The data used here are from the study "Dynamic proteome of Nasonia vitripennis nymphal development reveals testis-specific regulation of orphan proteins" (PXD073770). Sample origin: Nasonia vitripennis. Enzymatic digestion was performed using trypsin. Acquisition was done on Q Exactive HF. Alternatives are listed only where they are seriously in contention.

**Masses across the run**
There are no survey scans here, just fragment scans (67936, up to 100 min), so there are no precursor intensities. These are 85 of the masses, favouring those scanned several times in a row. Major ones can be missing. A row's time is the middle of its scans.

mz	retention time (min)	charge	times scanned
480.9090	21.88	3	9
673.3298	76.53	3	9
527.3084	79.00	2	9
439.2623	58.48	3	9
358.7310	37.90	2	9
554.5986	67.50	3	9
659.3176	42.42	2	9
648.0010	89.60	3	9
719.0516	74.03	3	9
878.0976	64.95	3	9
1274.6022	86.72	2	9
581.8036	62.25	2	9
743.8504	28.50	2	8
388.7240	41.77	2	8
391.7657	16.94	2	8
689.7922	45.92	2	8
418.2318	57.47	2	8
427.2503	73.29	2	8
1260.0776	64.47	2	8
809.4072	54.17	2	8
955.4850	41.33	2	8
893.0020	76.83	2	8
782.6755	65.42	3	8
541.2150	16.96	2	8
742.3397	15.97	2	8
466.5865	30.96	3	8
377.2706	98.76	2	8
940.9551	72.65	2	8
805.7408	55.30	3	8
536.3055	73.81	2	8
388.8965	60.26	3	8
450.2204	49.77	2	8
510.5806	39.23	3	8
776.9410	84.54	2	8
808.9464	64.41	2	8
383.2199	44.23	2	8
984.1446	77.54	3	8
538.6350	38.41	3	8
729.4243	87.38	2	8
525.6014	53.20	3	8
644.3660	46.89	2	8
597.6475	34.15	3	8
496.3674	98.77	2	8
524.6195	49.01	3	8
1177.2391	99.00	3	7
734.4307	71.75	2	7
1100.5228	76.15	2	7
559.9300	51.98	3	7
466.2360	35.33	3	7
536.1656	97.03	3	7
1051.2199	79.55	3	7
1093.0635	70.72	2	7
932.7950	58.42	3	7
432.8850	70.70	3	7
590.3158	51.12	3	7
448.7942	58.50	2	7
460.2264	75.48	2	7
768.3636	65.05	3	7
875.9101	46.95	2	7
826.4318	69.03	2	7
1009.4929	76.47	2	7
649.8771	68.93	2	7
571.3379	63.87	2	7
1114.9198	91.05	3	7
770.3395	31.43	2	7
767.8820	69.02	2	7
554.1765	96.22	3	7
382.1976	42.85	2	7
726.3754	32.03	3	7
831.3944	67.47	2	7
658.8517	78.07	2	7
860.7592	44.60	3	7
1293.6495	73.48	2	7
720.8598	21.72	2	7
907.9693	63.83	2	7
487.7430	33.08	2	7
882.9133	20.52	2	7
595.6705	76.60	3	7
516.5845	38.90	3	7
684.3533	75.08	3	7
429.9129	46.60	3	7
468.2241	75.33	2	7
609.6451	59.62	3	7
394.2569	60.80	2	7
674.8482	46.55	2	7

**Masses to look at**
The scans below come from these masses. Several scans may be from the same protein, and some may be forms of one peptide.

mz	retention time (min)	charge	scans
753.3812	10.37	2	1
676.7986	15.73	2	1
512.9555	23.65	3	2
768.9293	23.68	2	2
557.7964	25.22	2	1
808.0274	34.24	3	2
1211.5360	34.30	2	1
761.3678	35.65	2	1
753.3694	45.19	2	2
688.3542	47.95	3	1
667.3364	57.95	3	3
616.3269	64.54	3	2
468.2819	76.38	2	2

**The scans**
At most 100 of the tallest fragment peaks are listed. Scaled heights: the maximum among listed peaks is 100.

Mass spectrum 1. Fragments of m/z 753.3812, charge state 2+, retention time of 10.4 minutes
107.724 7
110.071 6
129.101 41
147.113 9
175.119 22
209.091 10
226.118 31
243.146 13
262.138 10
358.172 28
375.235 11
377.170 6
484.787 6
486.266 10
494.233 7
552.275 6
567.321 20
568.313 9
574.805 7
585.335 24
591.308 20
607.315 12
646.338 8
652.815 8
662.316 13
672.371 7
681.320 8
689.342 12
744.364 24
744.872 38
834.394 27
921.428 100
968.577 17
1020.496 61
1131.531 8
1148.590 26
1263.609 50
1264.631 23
Candidate peptides:
- NKDKVSGADTDTVR [high, 99%]
From: Fasciclin-3 (A0A7M7QMX3)
Fragment annotation: y1 = 175.119, b2-NH3 = 226.118, b2 = 243.146, b3 = 358.172, y3 = 375.235, b4 = 486.266, b5-H2O = 567.321, b5-NH3 = 568.313, y11++ = 574.805, b5 = 585.335, y5 = 591.308, b6 = 672.371, prec-NH3++ = 744.872, y8 = 834.394, y9 = 921.428, y10 = 1020.496, b11 = 1131.531, y11 = 1148.590, y12 = 1263.609

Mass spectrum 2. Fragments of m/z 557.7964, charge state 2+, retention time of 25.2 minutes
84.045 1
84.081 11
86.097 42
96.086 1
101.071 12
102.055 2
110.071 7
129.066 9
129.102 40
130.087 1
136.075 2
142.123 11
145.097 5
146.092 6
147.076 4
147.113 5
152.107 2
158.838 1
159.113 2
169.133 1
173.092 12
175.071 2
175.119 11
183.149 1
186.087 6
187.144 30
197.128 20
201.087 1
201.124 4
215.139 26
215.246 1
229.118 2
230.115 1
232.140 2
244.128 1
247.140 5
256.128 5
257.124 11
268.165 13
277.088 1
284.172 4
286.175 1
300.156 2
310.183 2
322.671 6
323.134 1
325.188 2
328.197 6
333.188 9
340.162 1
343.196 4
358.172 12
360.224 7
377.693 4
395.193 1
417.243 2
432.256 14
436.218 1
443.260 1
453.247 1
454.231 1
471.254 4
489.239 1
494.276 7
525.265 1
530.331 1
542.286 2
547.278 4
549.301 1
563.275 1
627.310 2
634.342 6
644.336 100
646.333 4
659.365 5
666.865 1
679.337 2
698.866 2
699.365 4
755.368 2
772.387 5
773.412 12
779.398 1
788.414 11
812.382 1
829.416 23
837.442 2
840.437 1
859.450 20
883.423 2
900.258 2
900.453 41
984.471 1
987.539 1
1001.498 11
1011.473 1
Candidate peptides:
- ITAGQPDVTGR [high, 99%]
From: Fasciclin-3 (A0A7M7QMX3)
Fragment annotation: imm(Q-NH3) = 84.045, imm(L/I) = 86.097, imm(Q) = 101.071, int. AG = 129.066, int. TA-CO = 145.097, int. TA = 173.092, y1 = 175.119, int. GQ = 186.087, a2 = 187.144, b2-H2O = 197.128, int. VT = 201.124, b2 = 215.139, int. TAG = 230.115, y2 = 232.140, int. AGQ = 257.124, b3-H2O = 268.165, b3 = 286.175, y6++ = 322.671, b4-H2O = 325.188, y3 = 333.188, b4 = 343.196, int. TAGQ = 358.172, y7-H2O++ = 377.693, y4 = 432.256, a5 = 443.260, b5-H2O = 453.247, b5-NH3 = 454.231, b5 = 471.254, y5 = 547.278, y6-NH3 = 627.310, y6 = 644.336, y7-NH3 = 755.368, y7 = 772.387, y8-NH3 = 812.382, y8 = 829.416, y9-NH3 = 883.423, y9 = 900.453, y10-NH3 = 984.471, y10 = 1001.498

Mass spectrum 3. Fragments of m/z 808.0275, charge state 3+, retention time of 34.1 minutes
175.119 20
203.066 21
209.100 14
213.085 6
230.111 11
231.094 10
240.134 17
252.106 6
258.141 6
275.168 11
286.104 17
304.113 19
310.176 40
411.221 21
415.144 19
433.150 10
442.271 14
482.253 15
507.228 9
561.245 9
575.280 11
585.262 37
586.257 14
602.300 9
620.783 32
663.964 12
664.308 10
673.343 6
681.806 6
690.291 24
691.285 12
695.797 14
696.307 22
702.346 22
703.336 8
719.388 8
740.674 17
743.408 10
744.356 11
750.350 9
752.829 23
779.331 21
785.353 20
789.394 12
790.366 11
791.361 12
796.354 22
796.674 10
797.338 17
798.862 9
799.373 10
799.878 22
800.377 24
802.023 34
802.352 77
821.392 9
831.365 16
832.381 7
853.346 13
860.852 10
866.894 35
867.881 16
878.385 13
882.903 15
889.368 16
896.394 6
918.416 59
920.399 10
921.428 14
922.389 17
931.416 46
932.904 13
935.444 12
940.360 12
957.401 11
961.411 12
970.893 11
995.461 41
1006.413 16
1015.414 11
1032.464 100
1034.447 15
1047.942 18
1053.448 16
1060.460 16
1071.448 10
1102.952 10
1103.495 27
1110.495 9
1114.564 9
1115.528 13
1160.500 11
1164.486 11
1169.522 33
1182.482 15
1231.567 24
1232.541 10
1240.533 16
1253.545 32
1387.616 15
Candidate peptides:
- SDTEKEYSLEAHNSEGYATYK [high, 99%]
From: Fasciclin-3 (A0A7M7QMX3)
Fragment annotation: b2 = 203.066, int. AH = 209.100, int. TE-H2O = 213.085, int. TE = 231.094, int. EK-H2O = 240.134, int. HN = 252.106, int. EK = 258.141, b3-H2O = 286.104, b3 = 304.113, y2 = 310.176, y3 = 411.221, b4-H2O = 415.144, b4 = 433.150, y4 = 482.253, b5 = 561.245, y10++ = 585.262, y11++ = 620.783, b6 = 690.291, b12++ = 695.797, y6 = 702.346, y19+++ = 740.674, b13++ = 752.829, y14++ = 785.353, b14++ = 796.354, prec-H2O+++ = 802.023, prec-NH3+++ = 802.352, b7 = 853.346, b15++ = 860.852, y15++ = 866.894, b16++ = 889.368, y8 = 918.416, b8-H2O = 922.389, y16++ = 931.416, b17++ = 970.893, y17++ = 995.461, b18++ = 1006.413, y9 = 1032.464, b19-H2O++ = 1047.942, y19++ = 1110.495, b10-H2O = 1164.486, y10 = 1169.522, b11 = 1253.545

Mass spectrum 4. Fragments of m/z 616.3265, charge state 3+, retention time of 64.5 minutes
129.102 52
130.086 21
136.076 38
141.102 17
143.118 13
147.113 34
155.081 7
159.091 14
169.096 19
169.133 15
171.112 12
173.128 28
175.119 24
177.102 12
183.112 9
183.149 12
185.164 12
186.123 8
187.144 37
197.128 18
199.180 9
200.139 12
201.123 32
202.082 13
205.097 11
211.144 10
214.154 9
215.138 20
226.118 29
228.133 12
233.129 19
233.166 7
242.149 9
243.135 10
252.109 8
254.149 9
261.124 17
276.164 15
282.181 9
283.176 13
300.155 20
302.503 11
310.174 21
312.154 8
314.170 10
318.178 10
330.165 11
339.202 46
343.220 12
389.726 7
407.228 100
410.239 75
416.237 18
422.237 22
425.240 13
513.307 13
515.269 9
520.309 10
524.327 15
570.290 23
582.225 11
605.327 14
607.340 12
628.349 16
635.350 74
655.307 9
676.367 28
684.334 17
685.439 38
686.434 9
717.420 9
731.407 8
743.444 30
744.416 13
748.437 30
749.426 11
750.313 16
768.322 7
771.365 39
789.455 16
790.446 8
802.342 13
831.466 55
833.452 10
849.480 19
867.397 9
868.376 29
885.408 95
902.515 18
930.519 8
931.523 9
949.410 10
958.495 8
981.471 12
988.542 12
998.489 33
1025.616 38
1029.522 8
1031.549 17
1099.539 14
Candidate peptides:
- APLQPQLTLNSNYPYK [high, 99%]
From: Fasciclin-3 (A0A7M7QMX3)
Fragment annotation: y1-H2O = 129.102, y1-NH3 = 130.086, imm(Y) = 136.076, a2 = 141.102, y1 = 147.113, b2 = 169.096, int. PL-CO = 183.149, int. LT-CO = 187.144, int. LT-H2O = 197.128, int. LN-CO = 200.139, int. NS = 202.082, int. PL = 211.144, int. LQ-CO = 214.154, int. LT = 215.138, int. QP = 226.118, int. LN = 228.133, int. YP-CO = 233.129, int. LQ = 242.149, int. YP = 261.124, b3 = 282.181, y2 = 310.174, int. PLQ = 339.202, y3 = 407.228, b4 = 410.239, y4 = 570.290, b6 = 635.350, y5 = 684.334, b7-NH3 = 731.407, b7 = 748.437, y6 = 771.365, b8-H2O = 831.466, b8 = 849.480, y7-H2O = 867.397, y7-NH3 = 868.376, y7 = 885.408, y8-NH3 = 981.471, y8 = 998.489, y9 = 1099.539

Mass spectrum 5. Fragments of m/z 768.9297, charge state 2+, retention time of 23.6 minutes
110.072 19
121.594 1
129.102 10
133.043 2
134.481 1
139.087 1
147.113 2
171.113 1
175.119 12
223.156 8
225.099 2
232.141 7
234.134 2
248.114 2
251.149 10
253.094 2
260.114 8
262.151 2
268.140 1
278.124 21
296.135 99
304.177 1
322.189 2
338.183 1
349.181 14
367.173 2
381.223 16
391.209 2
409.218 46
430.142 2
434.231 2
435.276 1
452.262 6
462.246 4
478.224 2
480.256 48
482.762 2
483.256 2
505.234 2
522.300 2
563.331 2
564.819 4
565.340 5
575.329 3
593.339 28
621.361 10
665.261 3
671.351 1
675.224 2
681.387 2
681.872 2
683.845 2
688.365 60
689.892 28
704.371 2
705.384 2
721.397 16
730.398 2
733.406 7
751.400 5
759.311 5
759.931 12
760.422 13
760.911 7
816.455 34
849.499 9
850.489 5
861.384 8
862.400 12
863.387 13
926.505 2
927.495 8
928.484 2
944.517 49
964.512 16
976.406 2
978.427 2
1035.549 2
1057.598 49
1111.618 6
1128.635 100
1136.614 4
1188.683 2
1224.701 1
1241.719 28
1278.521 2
Candidate peptides:
- ASHIALQKPLESSR [high, 99%]
From: Fasciclin-3 (A0A7M7QMX3)
Fragment annotation: imm(H) = 110.072, y1 = 175.119, int. HI-CO = 223.156, int. SH = 225.099, int. HI = 251.149, y2 = 262.151, a3 = 268.140, b3-H2O = 278.124, b3 = 296.135, int. HIA = 322.189, int. SHI = 338.183, y3 = 349.181, a4 = 381.223, b4-H2O = 391.209, b4 = 409.218, a5 = 452.262, b5-H2O = 462.246, y4 = 478.224, b5 = 480.256, y10++ = 564.819, b6-H2O = 575.329, b6 = 593.339, y11++ = 621.361, b13++ = 681.872, y6 = 688.365, y12++ = 689.892, b7-NH3 = 704.371, b7 = 721.397, y13++ = 733.406, y7 = 816.455, b8 = 849.499, y8-H2O = 926.505, y8-NH3 = 927.495, y8 = 944.517, y9 = 1057.598, y10-NH3 = 1111.618, y10 = 1128.635, y11-NH3 = 1224.701, y11 = 1241.719

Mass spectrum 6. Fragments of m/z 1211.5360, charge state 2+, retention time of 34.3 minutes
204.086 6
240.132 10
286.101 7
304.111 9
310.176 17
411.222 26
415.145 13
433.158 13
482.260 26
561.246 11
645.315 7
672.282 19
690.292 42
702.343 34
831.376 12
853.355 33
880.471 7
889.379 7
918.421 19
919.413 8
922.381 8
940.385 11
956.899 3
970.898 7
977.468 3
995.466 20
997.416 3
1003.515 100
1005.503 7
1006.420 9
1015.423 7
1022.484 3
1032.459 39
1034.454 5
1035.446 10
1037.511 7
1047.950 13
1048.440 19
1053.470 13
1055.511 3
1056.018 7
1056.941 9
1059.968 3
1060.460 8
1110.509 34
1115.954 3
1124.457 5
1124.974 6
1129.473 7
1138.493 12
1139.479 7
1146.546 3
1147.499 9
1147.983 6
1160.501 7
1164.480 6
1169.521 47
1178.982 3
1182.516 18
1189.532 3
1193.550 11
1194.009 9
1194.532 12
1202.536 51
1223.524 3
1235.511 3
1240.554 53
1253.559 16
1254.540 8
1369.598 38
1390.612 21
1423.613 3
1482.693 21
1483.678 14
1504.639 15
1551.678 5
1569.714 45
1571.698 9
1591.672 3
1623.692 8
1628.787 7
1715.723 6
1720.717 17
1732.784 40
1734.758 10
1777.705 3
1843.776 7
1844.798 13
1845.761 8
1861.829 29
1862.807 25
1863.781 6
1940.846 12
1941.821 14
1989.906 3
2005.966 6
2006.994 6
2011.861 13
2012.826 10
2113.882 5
Same neutral mass as scan 3, in a different charge state and at about the same time. Shared peaks include scan 3's y3, y4, y6, y8, y9, y10, y17++ and y19++.
Candidate peptides:
- SDTEKEYSLEAHNSEGYATYK [high, 99%]
From: Fasciclin-3 (A0A7M7QMX3)
Fragment annotation: b3-H2O = 286.101, b3 = 304.111, y2 = 310.176, y3 = 411.222, b4-H2O = 415.145, b4 = 433.158, y4 = 482.260, b5 = 561.246, y5 = 645.315, b6-H2O = 672.282, b6 = 690.292, y6 = 702.343, y7 = 831.376, b7 = 853.355, b16++ = 889.379, y8 = 918.421, b8-H2O = 922.381, b8 = 940.385, b17++ = 970.898, y17++ = 995.466, b18-H2O++ = 997.416, b18++ = 1006.420, y9-NH3 = 1015.423, y9 = 1032.459, b9-H2O = 1035.446, b19-H2O++ = 1047.950, b19-NH3++ = 1048.440, b9 = 1053.470, b19++ = 1056.941, y18++ = 1059.968, y19++ = 1110.509, b20-H2O++ = 1129.473, b20++ = 1138.493, y10 = 1169.521, b10 = 1182.516, prec-H2O++ = 1202.536, y11-NH3 = 1223.524, y11 = 1240.554, b11 = 1253.559, y12 = 1369.598, b12 = 1390.612, y13 = 1482.693, b13 = 1504.639, y14-H2O = 1551.678, y14 = 1569.714, b14 = 1591.672, y15-NH3 = 1715.723, b15 = 1720.717, y15 = 1732.784, y16-NH3 = 1844.798, y16 = 1861.829, b17 = 1940.846, y17 = 1989.906, b18 = 2011.861

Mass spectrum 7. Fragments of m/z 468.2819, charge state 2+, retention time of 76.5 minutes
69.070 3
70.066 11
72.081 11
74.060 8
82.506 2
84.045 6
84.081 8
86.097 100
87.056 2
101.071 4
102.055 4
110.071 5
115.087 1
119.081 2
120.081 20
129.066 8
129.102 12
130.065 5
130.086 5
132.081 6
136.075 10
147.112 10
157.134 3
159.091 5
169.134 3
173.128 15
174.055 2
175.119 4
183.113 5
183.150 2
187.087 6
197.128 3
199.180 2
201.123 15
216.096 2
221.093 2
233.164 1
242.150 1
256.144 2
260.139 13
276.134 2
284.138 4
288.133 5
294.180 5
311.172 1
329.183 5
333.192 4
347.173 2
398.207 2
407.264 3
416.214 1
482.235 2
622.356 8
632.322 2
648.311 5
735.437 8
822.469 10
Candidate peptides:
- ISLSQLFK [high, 99%]
From: Fasciclin-3 (A0A7M7QMX3)
Fragment annotation: imm(Q-NH3) = 84.045, imm(K-NH3) = 84.081, imm(L/I) = 86.097, imm(Q) = 101.071, imm(F) = 120.081, y1-H2O = 129.102, y1-NH3 = 130.086, y1 = 147.112, a2 = 173.128, b2-H2O = 183.113, b2 = 201.123, int. SQ = 216.096, int. QL = 242.150, y2 = 294.180, int. LSQ-H2O = 311.172, int. LSQ = 329.183, y3 = 407.264, int. SLSQ = 416.214, y5 = 622.356, y6 = 735.437, y7 = 822.469

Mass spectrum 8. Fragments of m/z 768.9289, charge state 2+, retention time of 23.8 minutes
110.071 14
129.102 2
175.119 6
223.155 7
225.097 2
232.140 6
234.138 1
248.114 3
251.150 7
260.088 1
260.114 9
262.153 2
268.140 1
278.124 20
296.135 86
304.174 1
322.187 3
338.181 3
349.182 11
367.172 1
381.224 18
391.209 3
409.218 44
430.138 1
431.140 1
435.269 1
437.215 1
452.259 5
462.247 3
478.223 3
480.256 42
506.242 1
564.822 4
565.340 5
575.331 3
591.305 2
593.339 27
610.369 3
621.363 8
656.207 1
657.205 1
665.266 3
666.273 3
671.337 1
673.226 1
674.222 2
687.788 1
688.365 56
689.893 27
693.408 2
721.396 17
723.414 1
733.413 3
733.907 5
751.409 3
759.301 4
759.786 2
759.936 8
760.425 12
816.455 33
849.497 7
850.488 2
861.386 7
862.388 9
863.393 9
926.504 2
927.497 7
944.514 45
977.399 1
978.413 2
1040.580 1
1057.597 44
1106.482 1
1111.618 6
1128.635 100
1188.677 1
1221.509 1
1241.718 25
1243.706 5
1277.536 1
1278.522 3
The same precursor as scan 5 and at about the same time. Recurring here: that scan's y8, y9, y10, y10++, y11, y11++, y12++ and y13++.
Candidate peptides:
- ASHIALQKPLESSR [high, 99%]
From: Fasciclin-3 (A0A7M7QMX3)
Fragment annotation: imm(H) = 110.071, y1 = 175.119, int. HI-CO = 223.155, int. SH = 225.097, int. HI = 251.150, y2 = 262.153, a3 = 268.140, b3-H2O = 278.124, b3 = 296.135, int. HIA = 322.187, int. SHI = 338.181, y3 = 349.182, a4 = 381.224, b4-H2O = 391.209, b4 = 409.218, int. HIAL = 435.269, a5 = 452.259, b5-H2O = 462.247, y4 = 478.223, b5 = 480.256, y10++ = 564.822, b6-H2O = 575.331, y5 = 591.305, b6 = 593.339, y11++ = 621.363, y6-NH3 = 671.337, y6 = 688.365, y12++ = 689.893, a7 = 693.408, b7 = 721.396, y13++ = 733.413, y7 = 816.455, b8 = 849.497, y8-H2O = 926.504, y8 = 944.514, y9-NH3 = 1040.580, y9 = 1057.597, y10-NH3 = 1111.618, y10 = 1128.635, b11 = 1188.677, y11 = 1241.718

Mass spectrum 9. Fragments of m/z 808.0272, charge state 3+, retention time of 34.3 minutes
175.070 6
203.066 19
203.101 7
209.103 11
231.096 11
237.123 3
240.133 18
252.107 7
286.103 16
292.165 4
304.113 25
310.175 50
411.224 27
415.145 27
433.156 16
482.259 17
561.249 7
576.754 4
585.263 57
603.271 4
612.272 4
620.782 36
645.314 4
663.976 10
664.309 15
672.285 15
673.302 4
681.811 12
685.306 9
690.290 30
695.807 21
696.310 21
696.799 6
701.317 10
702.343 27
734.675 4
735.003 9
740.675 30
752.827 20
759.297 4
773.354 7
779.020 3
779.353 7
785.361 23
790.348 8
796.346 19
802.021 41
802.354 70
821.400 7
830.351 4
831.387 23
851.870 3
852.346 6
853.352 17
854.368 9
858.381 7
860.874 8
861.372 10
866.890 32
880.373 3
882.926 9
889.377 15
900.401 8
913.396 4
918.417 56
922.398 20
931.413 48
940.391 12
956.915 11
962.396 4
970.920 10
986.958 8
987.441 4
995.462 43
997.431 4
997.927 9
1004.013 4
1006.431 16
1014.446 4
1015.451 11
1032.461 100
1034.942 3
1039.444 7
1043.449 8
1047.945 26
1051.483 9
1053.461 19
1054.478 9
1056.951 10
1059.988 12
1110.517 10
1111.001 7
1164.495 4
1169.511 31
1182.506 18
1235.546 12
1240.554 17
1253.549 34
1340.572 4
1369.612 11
The same precursor as scan 3 and at about the same time. The peaks in common include that scan's y10++, y11++, y14++, y15++, y16++, y17++, y19++ and y19+++.
Candidate peptides:
- SDTEKEYSLEAHNSEGYATYK [high, 99%]
From: Fasciclin-3 (A0A7M7QMX3)
Fragment annotation: a2 = 175.070, b2 = 203.066, int. TE-CO = 203.101, int. AH = 209.103, int. TE = 231.096, int. HN = 252.107, b3-H2O = 286.103, y2-H2O = 292.165, b3 = 304.113, y2 = 310.175, y3 = 411.224, b4-H2O = 415.145, b4 = 433.156, y4 = 482.259, b5 = 561.249, y10-NH3++ = 576.754, y10++ = 585.263, y11-NH3++ = 612.272, y11++ = 620.782, b6-H2O = 672.285, y12++ = 685.306, b6 = 690.290, b12++ = 695.807, b12++ isotope = 696.310, y6 = 702.343, y19+++ = 740.675, b13++ = 752.827, y20+++ = 779.020, y20+++ isotope = 779.353, y14++ = 785.361, b14++ = 796.346, prec-H2O+++ = 802.021, prec-NH3+++ = 802.354, y7 = 831.387, b15-H2O++ = 851.870, b15-NH3++ = 852.346, b7 = 853.352, y15-NH3++ = 858.381, b15++ = 860.874, b15++ isotope = 861.372, y15++ = 866.890, b16-H2O++ = 880.373, b16++ = 889.377, y8-H2O = 900.401, y8 = 918.417, y16-H2O++ = 922.398, y16++ = 931.413, b8 = 940.391, b17-NH3++ = 962.396, y17++ = 995.462, b18-H2O++ = 997.431, b18++ = 1006.431, y9-H2O = 1014.446, y9 = 1032.461, b19-H2O++ = 1047.945, b9 = 1053.461, b19++ = 1056.951, y18++ = 1059.988, y19++ = 1110.517, b10-H2O = 1164.495, y10 = 1169.511, b10 = 1182.506, b11-H2O = 1235.546, y11 = 1240.554, b11 = 1253.549, y12 = 1369.612

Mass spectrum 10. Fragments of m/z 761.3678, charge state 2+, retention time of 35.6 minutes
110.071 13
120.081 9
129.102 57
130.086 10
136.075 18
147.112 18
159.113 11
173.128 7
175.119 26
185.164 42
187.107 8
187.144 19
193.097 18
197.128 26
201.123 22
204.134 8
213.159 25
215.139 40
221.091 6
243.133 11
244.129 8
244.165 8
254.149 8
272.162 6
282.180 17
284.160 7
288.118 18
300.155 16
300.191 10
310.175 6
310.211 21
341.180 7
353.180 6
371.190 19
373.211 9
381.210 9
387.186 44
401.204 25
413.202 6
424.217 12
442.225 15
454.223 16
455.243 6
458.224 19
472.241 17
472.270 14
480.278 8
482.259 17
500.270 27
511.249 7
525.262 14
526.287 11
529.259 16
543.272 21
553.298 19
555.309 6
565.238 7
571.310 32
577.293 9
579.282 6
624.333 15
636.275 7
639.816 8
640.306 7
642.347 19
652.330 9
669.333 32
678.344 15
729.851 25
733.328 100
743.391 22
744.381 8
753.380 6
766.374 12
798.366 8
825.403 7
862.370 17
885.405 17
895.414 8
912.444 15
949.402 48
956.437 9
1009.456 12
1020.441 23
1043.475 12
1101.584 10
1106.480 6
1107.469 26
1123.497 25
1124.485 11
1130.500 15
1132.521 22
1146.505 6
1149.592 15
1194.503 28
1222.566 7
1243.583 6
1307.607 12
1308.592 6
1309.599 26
Candidate peptides:
- ITLSSASEPAGAM(+15.99)DR [high, 99%]
From: Fasciclin-3 (A0A7M7QMX3)
Fragment annotation: y1 = 175.119, a2 = 187.144, b2-H2O = 197.128, b2 = 215.139, int. ASE = 288.118, b3-H2O = 310.211, b6-H2O = 555.309, y5 = 565.238, y6 = 636.275, b7-H2O = 642.347, y7-CH4SO = 669.333, y7 = 733.328, y8 = 862.370, y9-CH4SO = 885.405, y9 = 949.402, y10-CH4SO = 956.437, y10 = 1020.441, y11-CH4SO = 1043.475, y11 = 1107.469, y12-CH4SO = 1130.500, y12 = 1194.503, y13-CH4SO = 1243.583

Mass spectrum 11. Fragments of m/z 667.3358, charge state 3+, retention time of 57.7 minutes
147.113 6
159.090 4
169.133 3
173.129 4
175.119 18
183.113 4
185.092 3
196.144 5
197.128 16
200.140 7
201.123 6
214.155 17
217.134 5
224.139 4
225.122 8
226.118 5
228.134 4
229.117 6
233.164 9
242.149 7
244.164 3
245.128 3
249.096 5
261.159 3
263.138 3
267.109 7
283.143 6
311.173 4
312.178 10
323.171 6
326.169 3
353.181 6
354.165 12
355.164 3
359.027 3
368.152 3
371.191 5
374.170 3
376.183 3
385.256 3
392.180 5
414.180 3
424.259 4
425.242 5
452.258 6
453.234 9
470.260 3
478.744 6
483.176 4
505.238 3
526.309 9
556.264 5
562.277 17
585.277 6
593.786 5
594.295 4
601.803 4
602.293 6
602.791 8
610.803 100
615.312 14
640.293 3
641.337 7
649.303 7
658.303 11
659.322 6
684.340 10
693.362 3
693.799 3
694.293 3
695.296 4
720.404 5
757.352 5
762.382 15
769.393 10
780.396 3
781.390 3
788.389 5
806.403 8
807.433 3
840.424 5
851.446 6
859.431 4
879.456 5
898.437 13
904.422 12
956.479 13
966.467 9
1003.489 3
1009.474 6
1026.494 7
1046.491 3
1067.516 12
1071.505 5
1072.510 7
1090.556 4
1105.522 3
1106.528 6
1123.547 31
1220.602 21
Candidate peptides:
- QIEVYFPPQEQDTIHR [high, 99%]
From: Fasciclin-3 (A0A7M7QMX3)
Fragment annotation: y1 = 175.119, int. EV-CO = 201.123, a2 = 214.155, int. FP-CO = 217.134, b2-H2O = 224.139, b2-NH3 = 225.122, int. PQ = 226.118, int. EV = 229.117, b2 = 242.149, int. FP = 245.128, int. VY = 263.138, y2 = 312.178, int. PPQ = 323.171, b3-H2O = 353.181, b3-NH3 = 354.165, int. PQE = 355.164, b3 = 371.191, int. EVY-H2O = 374.170, int. EVY = 392.180, b4-NH3 = 453.234, b4 = 470.260, y8-NH3++ = 505.238, y4 = 526.309, y9++ = 562.277, y10-H2O++ = 601.803, y10-NH3++ = 602.293, y10-NH3++ isotope = 602.791, y10++ = 610.803, b5-H2O = 615.312, y5 = 641.337, y11++ = 684.340, int. PPQEQD = 695.296, y12-NH3++ = 757.352, b6-H2O = 762.382, y6 = 769.393, b6 = 780.396, y13-H2O++ = 806.403, b7-H2O = 859.431, y7 = 898.437, b8-H2O = 956.479, y8-NH3 = 1009.474, y8 = 1026.494, y9-NH3 = 1106.528, y9 = 1123.547, y10 = 1220.602

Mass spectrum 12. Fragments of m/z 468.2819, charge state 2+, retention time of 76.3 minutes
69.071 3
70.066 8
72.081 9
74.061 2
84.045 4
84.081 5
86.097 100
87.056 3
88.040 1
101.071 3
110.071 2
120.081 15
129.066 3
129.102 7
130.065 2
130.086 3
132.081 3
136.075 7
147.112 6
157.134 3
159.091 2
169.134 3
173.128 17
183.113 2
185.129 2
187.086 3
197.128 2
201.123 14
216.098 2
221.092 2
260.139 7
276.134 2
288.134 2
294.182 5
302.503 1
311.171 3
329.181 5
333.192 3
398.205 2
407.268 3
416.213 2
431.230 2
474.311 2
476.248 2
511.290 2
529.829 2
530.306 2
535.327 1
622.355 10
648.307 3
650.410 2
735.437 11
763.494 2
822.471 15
Same precursor as scan 7 and at about the same time. Recurring here: scan 7's b2, y1, y2, y3, y5, y6 and y7.
Candidate peptides:
- ISLSQLFK [high, 99%]
From: Fasciclin-3 (A0A7M7QMX3)
Fragment annotation: imm(Q-NH3) = 84.045, imm(K-NH3) = 84.081, imm(L/I) = 86.097, imm(Q) = 101.071, imm(F) = 120.081, y1-H2O = 129.102, y1-NH3 = 130.086, y1 = 147.112, a2 = 173.128, b2-H2O = 183.113, b2 = 201.123, int. SQ = 216.098, y2 = 294.182, int. LSQ-H2O = 311.171, int. LSQ = 329.181, y3 = 407.268, int. SLSQ = 416.213, int. SQLF = 476.248, b5-H2O = 511.290, y4 = 535.327, y5 = 622.355, y6 = 735.437, y7 = 822.471

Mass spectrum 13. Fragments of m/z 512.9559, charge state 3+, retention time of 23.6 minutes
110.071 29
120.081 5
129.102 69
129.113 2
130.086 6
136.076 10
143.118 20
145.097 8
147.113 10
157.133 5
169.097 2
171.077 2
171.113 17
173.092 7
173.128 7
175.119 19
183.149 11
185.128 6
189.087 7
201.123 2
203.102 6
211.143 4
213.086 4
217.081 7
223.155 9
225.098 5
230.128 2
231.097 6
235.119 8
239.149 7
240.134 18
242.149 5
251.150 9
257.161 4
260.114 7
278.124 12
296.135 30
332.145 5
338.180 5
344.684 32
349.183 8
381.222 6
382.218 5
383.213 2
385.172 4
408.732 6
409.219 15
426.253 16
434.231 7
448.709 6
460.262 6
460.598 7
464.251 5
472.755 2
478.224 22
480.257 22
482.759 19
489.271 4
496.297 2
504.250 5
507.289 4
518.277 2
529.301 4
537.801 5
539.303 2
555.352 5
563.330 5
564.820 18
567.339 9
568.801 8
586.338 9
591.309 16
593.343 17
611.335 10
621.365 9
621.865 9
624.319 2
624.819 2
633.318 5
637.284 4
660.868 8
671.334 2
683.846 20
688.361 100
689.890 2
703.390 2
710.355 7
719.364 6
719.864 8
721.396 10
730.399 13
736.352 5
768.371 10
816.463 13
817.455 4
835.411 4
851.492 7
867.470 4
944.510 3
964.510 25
Same neutral mass as scan 5, at another charge and at about the same time. Shared peaks include that scan's y3, y4, y6, y7, y8, y10++, y11++ and y12++.
Candidate peptides:
- ASHIALQKPLESSR [high, 99%]
From: Fasciclin-3 (A0A7M7QMX3)
Fragment annotation: imm(H) = 110.071, imm(R) = 129.113, int. IA-CO = 157.133, y1 = 175.119, int. PL-CO = 183.149, int. IA = 185.128, int. ES-CO = 189.087, int. PL = 211.143, int. ES = 217.081, int. HI-CO = 223.155, int. SH = 225.098, int. LQ = 242.149, int. HI = 251.150, int. QK = 257.161, b3-H2O = 278.124, b3 = 296.135, int. SHI = 338.180, y6++ = 344.684, y3 = 349.183, a4 = 381.222, y7++ = 408.732, b4 = 409.219, y12+++ = 460.262, y12+++ isotope = 460.598, y8-NH3++ = 464.251, y8++ = 472.755, y4 = 478.224, b5 = 480.257, y13+++ = 489.271, y9++ = 529.301, y10++ = 564.820, y5 = 591.309, b6 = 593.343, y11++ = 621.365, y11++ isotope = 621.865, y6-NH3 = 671.334, y6 = 688.361, y12++ = 689.890, b7-H2O = 703.390, b7 = 721.396, y7 = 816.463, y8 = 944.510
Likely also present: VATETAPHYALAHR/3 at m/z 512.94, with b2 = 171.113, y3 = 383.213, y4 = 496.297, y5 = 567.339, y6 = 730.399, y8 = 964.510

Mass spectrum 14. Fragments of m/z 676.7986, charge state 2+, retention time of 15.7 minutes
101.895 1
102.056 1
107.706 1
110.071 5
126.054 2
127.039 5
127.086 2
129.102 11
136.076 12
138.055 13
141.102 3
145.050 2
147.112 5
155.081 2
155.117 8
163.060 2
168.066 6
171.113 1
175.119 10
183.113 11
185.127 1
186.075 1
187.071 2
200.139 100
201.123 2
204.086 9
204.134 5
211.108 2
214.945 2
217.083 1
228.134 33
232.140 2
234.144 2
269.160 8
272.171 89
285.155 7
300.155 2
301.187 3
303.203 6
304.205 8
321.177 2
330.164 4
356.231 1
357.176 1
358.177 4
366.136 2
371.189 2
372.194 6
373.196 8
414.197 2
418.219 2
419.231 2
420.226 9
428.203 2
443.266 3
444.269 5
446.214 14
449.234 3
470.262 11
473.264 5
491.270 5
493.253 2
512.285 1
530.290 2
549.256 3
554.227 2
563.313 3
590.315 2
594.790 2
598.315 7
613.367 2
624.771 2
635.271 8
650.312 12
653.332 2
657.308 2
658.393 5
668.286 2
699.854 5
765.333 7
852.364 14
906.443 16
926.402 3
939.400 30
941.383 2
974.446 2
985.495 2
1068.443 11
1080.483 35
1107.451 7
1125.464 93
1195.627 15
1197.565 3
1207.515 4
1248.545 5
Candidate peptides:
- NIGESSDTESTGR [high, 99%]
From: Fasciclin-3 (A0A7M7QMX3)
Fragment annotation: imm(E) = 102.056, int. IG = 171.113, y1 = 175.119, int. GE = 187.071, a2 = 200.139, b2-NH3 = 211.108, int. ES = 217.083, b2 = 228.134, y2 = 232.140, b3 = 285.155, int. IGE = 300.155, b4 = 414.197, y4 = 420.226, y5 = 549.256, y11-H2O++ = 554.227, y6 = 650.312, prec-NH3++ = 668.286, y7 = 765.333, y8 = 852.364, y9 = 939.400, y10 = 1068.443, y11-H2O = 1107.451, y11 = 1125.464

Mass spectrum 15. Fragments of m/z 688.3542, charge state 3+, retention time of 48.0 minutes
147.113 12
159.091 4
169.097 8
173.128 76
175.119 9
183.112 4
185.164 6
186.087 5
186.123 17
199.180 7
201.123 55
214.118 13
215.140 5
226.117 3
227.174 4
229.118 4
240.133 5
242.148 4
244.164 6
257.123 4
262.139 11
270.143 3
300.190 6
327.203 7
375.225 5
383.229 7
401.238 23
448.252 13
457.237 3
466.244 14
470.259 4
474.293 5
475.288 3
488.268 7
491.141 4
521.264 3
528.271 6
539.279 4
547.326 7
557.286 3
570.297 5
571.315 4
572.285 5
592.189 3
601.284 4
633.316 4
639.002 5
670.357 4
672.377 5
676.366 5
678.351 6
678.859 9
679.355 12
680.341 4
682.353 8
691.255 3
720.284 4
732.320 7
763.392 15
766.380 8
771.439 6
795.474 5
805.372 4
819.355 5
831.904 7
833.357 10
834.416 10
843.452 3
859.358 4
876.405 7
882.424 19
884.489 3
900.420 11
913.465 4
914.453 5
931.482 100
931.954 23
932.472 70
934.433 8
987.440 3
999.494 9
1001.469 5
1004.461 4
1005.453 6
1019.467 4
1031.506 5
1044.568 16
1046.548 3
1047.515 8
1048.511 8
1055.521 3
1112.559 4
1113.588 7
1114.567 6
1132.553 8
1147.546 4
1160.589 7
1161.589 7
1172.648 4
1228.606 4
Candidate peptides:
- TVVTMDDEKIPASEVTTAR [fairly high, 90%]
From: Fasciclin-3 (A0A7M7QMX3)
Fragment annotation: int. PA = 169.097, a2 = 173.128, y1 = 175.119, b2-H2O = 183.112, b2 = 201.123, int. EV = 229.118, b3 = 300.190, b4-H2O = 383.229, b4 = 401.238, y4 = 448.252, y9-H2O++ = 457.237, y9++ = 466.244, int. MDDE = 491.141, y6 = 676.366, y7 = 763.392, y14++ = 766.380, y15++ = 831.904, y16++ = 882.424, y9-H2O = 913.465, y9-NH3 = 914.453, y9 = 931.482, y17++ = 931.954, b9 = 1019.467, y10 = 1044.568, b10 = 1132.553

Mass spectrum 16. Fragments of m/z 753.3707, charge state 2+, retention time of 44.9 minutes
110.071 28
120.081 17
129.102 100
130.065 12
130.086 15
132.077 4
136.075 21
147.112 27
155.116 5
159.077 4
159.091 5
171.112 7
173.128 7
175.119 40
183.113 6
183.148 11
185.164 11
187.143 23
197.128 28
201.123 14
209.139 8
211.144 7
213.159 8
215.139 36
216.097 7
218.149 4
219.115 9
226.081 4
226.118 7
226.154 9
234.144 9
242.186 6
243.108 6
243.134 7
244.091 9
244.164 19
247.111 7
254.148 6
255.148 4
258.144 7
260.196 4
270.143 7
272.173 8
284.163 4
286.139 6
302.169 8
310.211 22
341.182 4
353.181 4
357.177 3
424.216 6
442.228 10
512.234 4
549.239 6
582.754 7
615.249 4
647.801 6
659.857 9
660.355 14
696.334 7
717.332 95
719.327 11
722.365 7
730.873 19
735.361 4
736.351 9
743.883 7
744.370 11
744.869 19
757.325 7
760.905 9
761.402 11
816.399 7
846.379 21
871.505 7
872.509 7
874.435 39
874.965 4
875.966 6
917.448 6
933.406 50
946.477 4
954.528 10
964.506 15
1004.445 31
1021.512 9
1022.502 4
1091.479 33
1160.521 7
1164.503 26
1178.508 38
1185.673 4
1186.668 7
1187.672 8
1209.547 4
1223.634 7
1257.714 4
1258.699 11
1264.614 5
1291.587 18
Relative to scan 10, the neutral mass is about 15.99 Da lighter. The peaks in common include that scan's b2 and y1. Moved by the same mass: scan 10's y5 to 549.239, y7 to 717.332, y8 to 846.379, y9 to 933.406, y10 to 1004.445.
Candidate peptides:
- ITLSSASEPAGAMDR [high, 99%]
From: Fasciclin-3 (A0A7M7QMX3)
Fragment annotation: y1 = 175.119, a2 = 187.143, b2-H2O = 197.128, b2 = 215.139, int. PAG = 226.118, int. TLS = 302.169, b3-H2O = 310.211, y5 = 549.239, b7 = 660.355, y7 = 717.332, y8 = 846.379, y9 = 933.406, y10 = 1004.445, y11 = 1091.479, y12 = 1178.508, y13 = 1291.587

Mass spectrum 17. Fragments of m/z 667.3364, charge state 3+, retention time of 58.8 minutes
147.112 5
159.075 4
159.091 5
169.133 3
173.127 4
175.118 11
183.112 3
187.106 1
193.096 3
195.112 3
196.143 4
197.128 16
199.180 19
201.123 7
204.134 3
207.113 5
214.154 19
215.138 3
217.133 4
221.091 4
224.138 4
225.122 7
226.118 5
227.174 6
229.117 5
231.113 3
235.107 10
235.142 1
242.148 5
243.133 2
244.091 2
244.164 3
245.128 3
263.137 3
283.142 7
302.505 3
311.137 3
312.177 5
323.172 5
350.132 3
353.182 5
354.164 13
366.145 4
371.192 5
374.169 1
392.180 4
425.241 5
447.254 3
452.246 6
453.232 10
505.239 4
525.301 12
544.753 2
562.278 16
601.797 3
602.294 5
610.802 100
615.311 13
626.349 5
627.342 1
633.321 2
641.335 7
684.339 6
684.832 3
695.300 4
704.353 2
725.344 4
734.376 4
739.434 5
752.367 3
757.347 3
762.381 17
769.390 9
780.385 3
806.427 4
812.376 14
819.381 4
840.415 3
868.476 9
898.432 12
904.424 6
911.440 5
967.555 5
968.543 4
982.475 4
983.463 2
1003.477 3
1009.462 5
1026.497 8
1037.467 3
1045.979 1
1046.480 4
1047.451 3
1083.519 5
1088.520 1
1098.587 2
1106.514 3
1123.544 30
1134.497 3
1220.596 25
Same precursor as scan 11. The peaks in common include that scan's y6, y7, y8, y9, y9++, y10, y10++ and y11++.
Candidate peptides:
- QIEVYFPPQEQDTIHR [high, 99%]
From: Fasciclin-3 (A0A7M7QMX3)
Fragment annotation: y1 = 175.118, int. PP = 195.112, int. TI-H2O = 197.128, int. EV-CO = 201.123, a2 = 214.154, int. TI = 215.138, int. FP-CO = 217.133, b2-H2O = 224.138, b2-NH3 = 225.122, int. PQ = 226.118, int. EV = 229.117, int. VY-CO = 235.142, b2 = 242.148, int. IE = 243.133, int. QD = 244.091, int. FP = 245.128, int. VY = 263.137, int. YF-CO = 283.142, int. YF = 311.137, y2 = 312.177, int. PPQ = 323.172, b3-H2O = 353.182, b3-NH3 = 354.164, b3 = 371.192, int. EVY-H2O = 374.169, int. EVY = 392.180, b4-H2O = 452.246, b4-NH3 = 453.232, y8-NH3++ = 505.239, y9++ = 562.278, y10-H2O++ = 601.797, y10-NH3++ = 602.294, y10++ = 610.802, b5-H2O = 615.311, b5 = 633.321, y5 = 641.335, y11++ = 684.339, int. PPQEQD = 695.300, y6-NH3 = 752.367, y12-NH3++ = 757.347, b6-H2O = 762.381, y6 = 769.390, b6 = 780.385, y7 = 898.432, b15-H2O++ = 904.424, y8-NH3 = 1009.462, y8 = 1026.497, y9-NH3 = 1106.514, y9 = 1123.544, y10 = 1220.596
Likely also present: YAMVELTPPSPK/2 at m/z 666.85, with y1 = 147.112, b2 = 235.107, y2 = 244.164, b3 = 366.145, y5 = 525.301, y6 = 626.349, y7 = 739.434, y8 = 868.476, y10 = 1098.587

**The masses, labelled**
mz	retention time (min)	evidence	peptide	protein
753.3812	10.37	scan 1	NKDKVSGADTDTVR	Fasciclin-3 (A0A7M7QMX3)
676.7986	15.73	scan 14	NIGESSDTESTGR	Fasciclin-3 (A0A7M7QMX3)
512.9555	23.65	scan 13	ASHIALQKPLESSR	Fasciclin-3 (A0A7M7QMX3)
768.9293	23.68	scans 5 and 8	ASHIALQKPLESSR	Fasciclin-3 (A0A7M7QMX3)
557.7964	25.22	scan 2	ITAGQPDVTGR	Fasciclin-3 (A0A7M7QMX3)
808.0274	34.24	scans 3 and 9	SDTEKEYSLEAHNSEGYATYK	Fasciclin-3 (A0A7M7QMX3)
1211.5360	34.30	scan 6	SDTEKEYSLEAHNSEGYATYK	Fasciclin-3 (A0A7M7QMX3)
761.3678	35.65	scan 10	ITLSSASEPAGAM(+15.99)DR	Fasciclin-3 (A0A7M7QMX3)
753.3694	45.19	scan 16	ITLSSASEPAGAMDR	Fasciclin-3 (A0A7M7QMX3)
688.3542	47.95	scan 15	TVVTMDDEKIPASEVTTAR	Fasciclin-3 (A0A7M7QMX3)
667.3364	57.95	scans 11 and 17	QIEVYFPPQEQDTIHR	Fasciclin-3 (A0A7M7QMX3)
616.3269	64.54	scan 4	APLQPQLTLNSNYPYK	Fasciclin-3 (A0A7M7QMX3)
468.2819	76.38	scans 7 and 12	ISLSQLFK	Fasciclin-3 (A0A7M7QMX3)

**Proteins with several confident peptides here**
- Scans 1, 2, 3, 4, 5, 6, 7, 8, 9, 10, 11, 12, 13, 14, 15, 16 and 17: 10 peptides of Fasciclin-3 (A0A7M7QMX3). These scans cover residues 135-150, 219-248, 280-290, 316-351, 411-423, 440-447 and 449-481 of its 538 residues.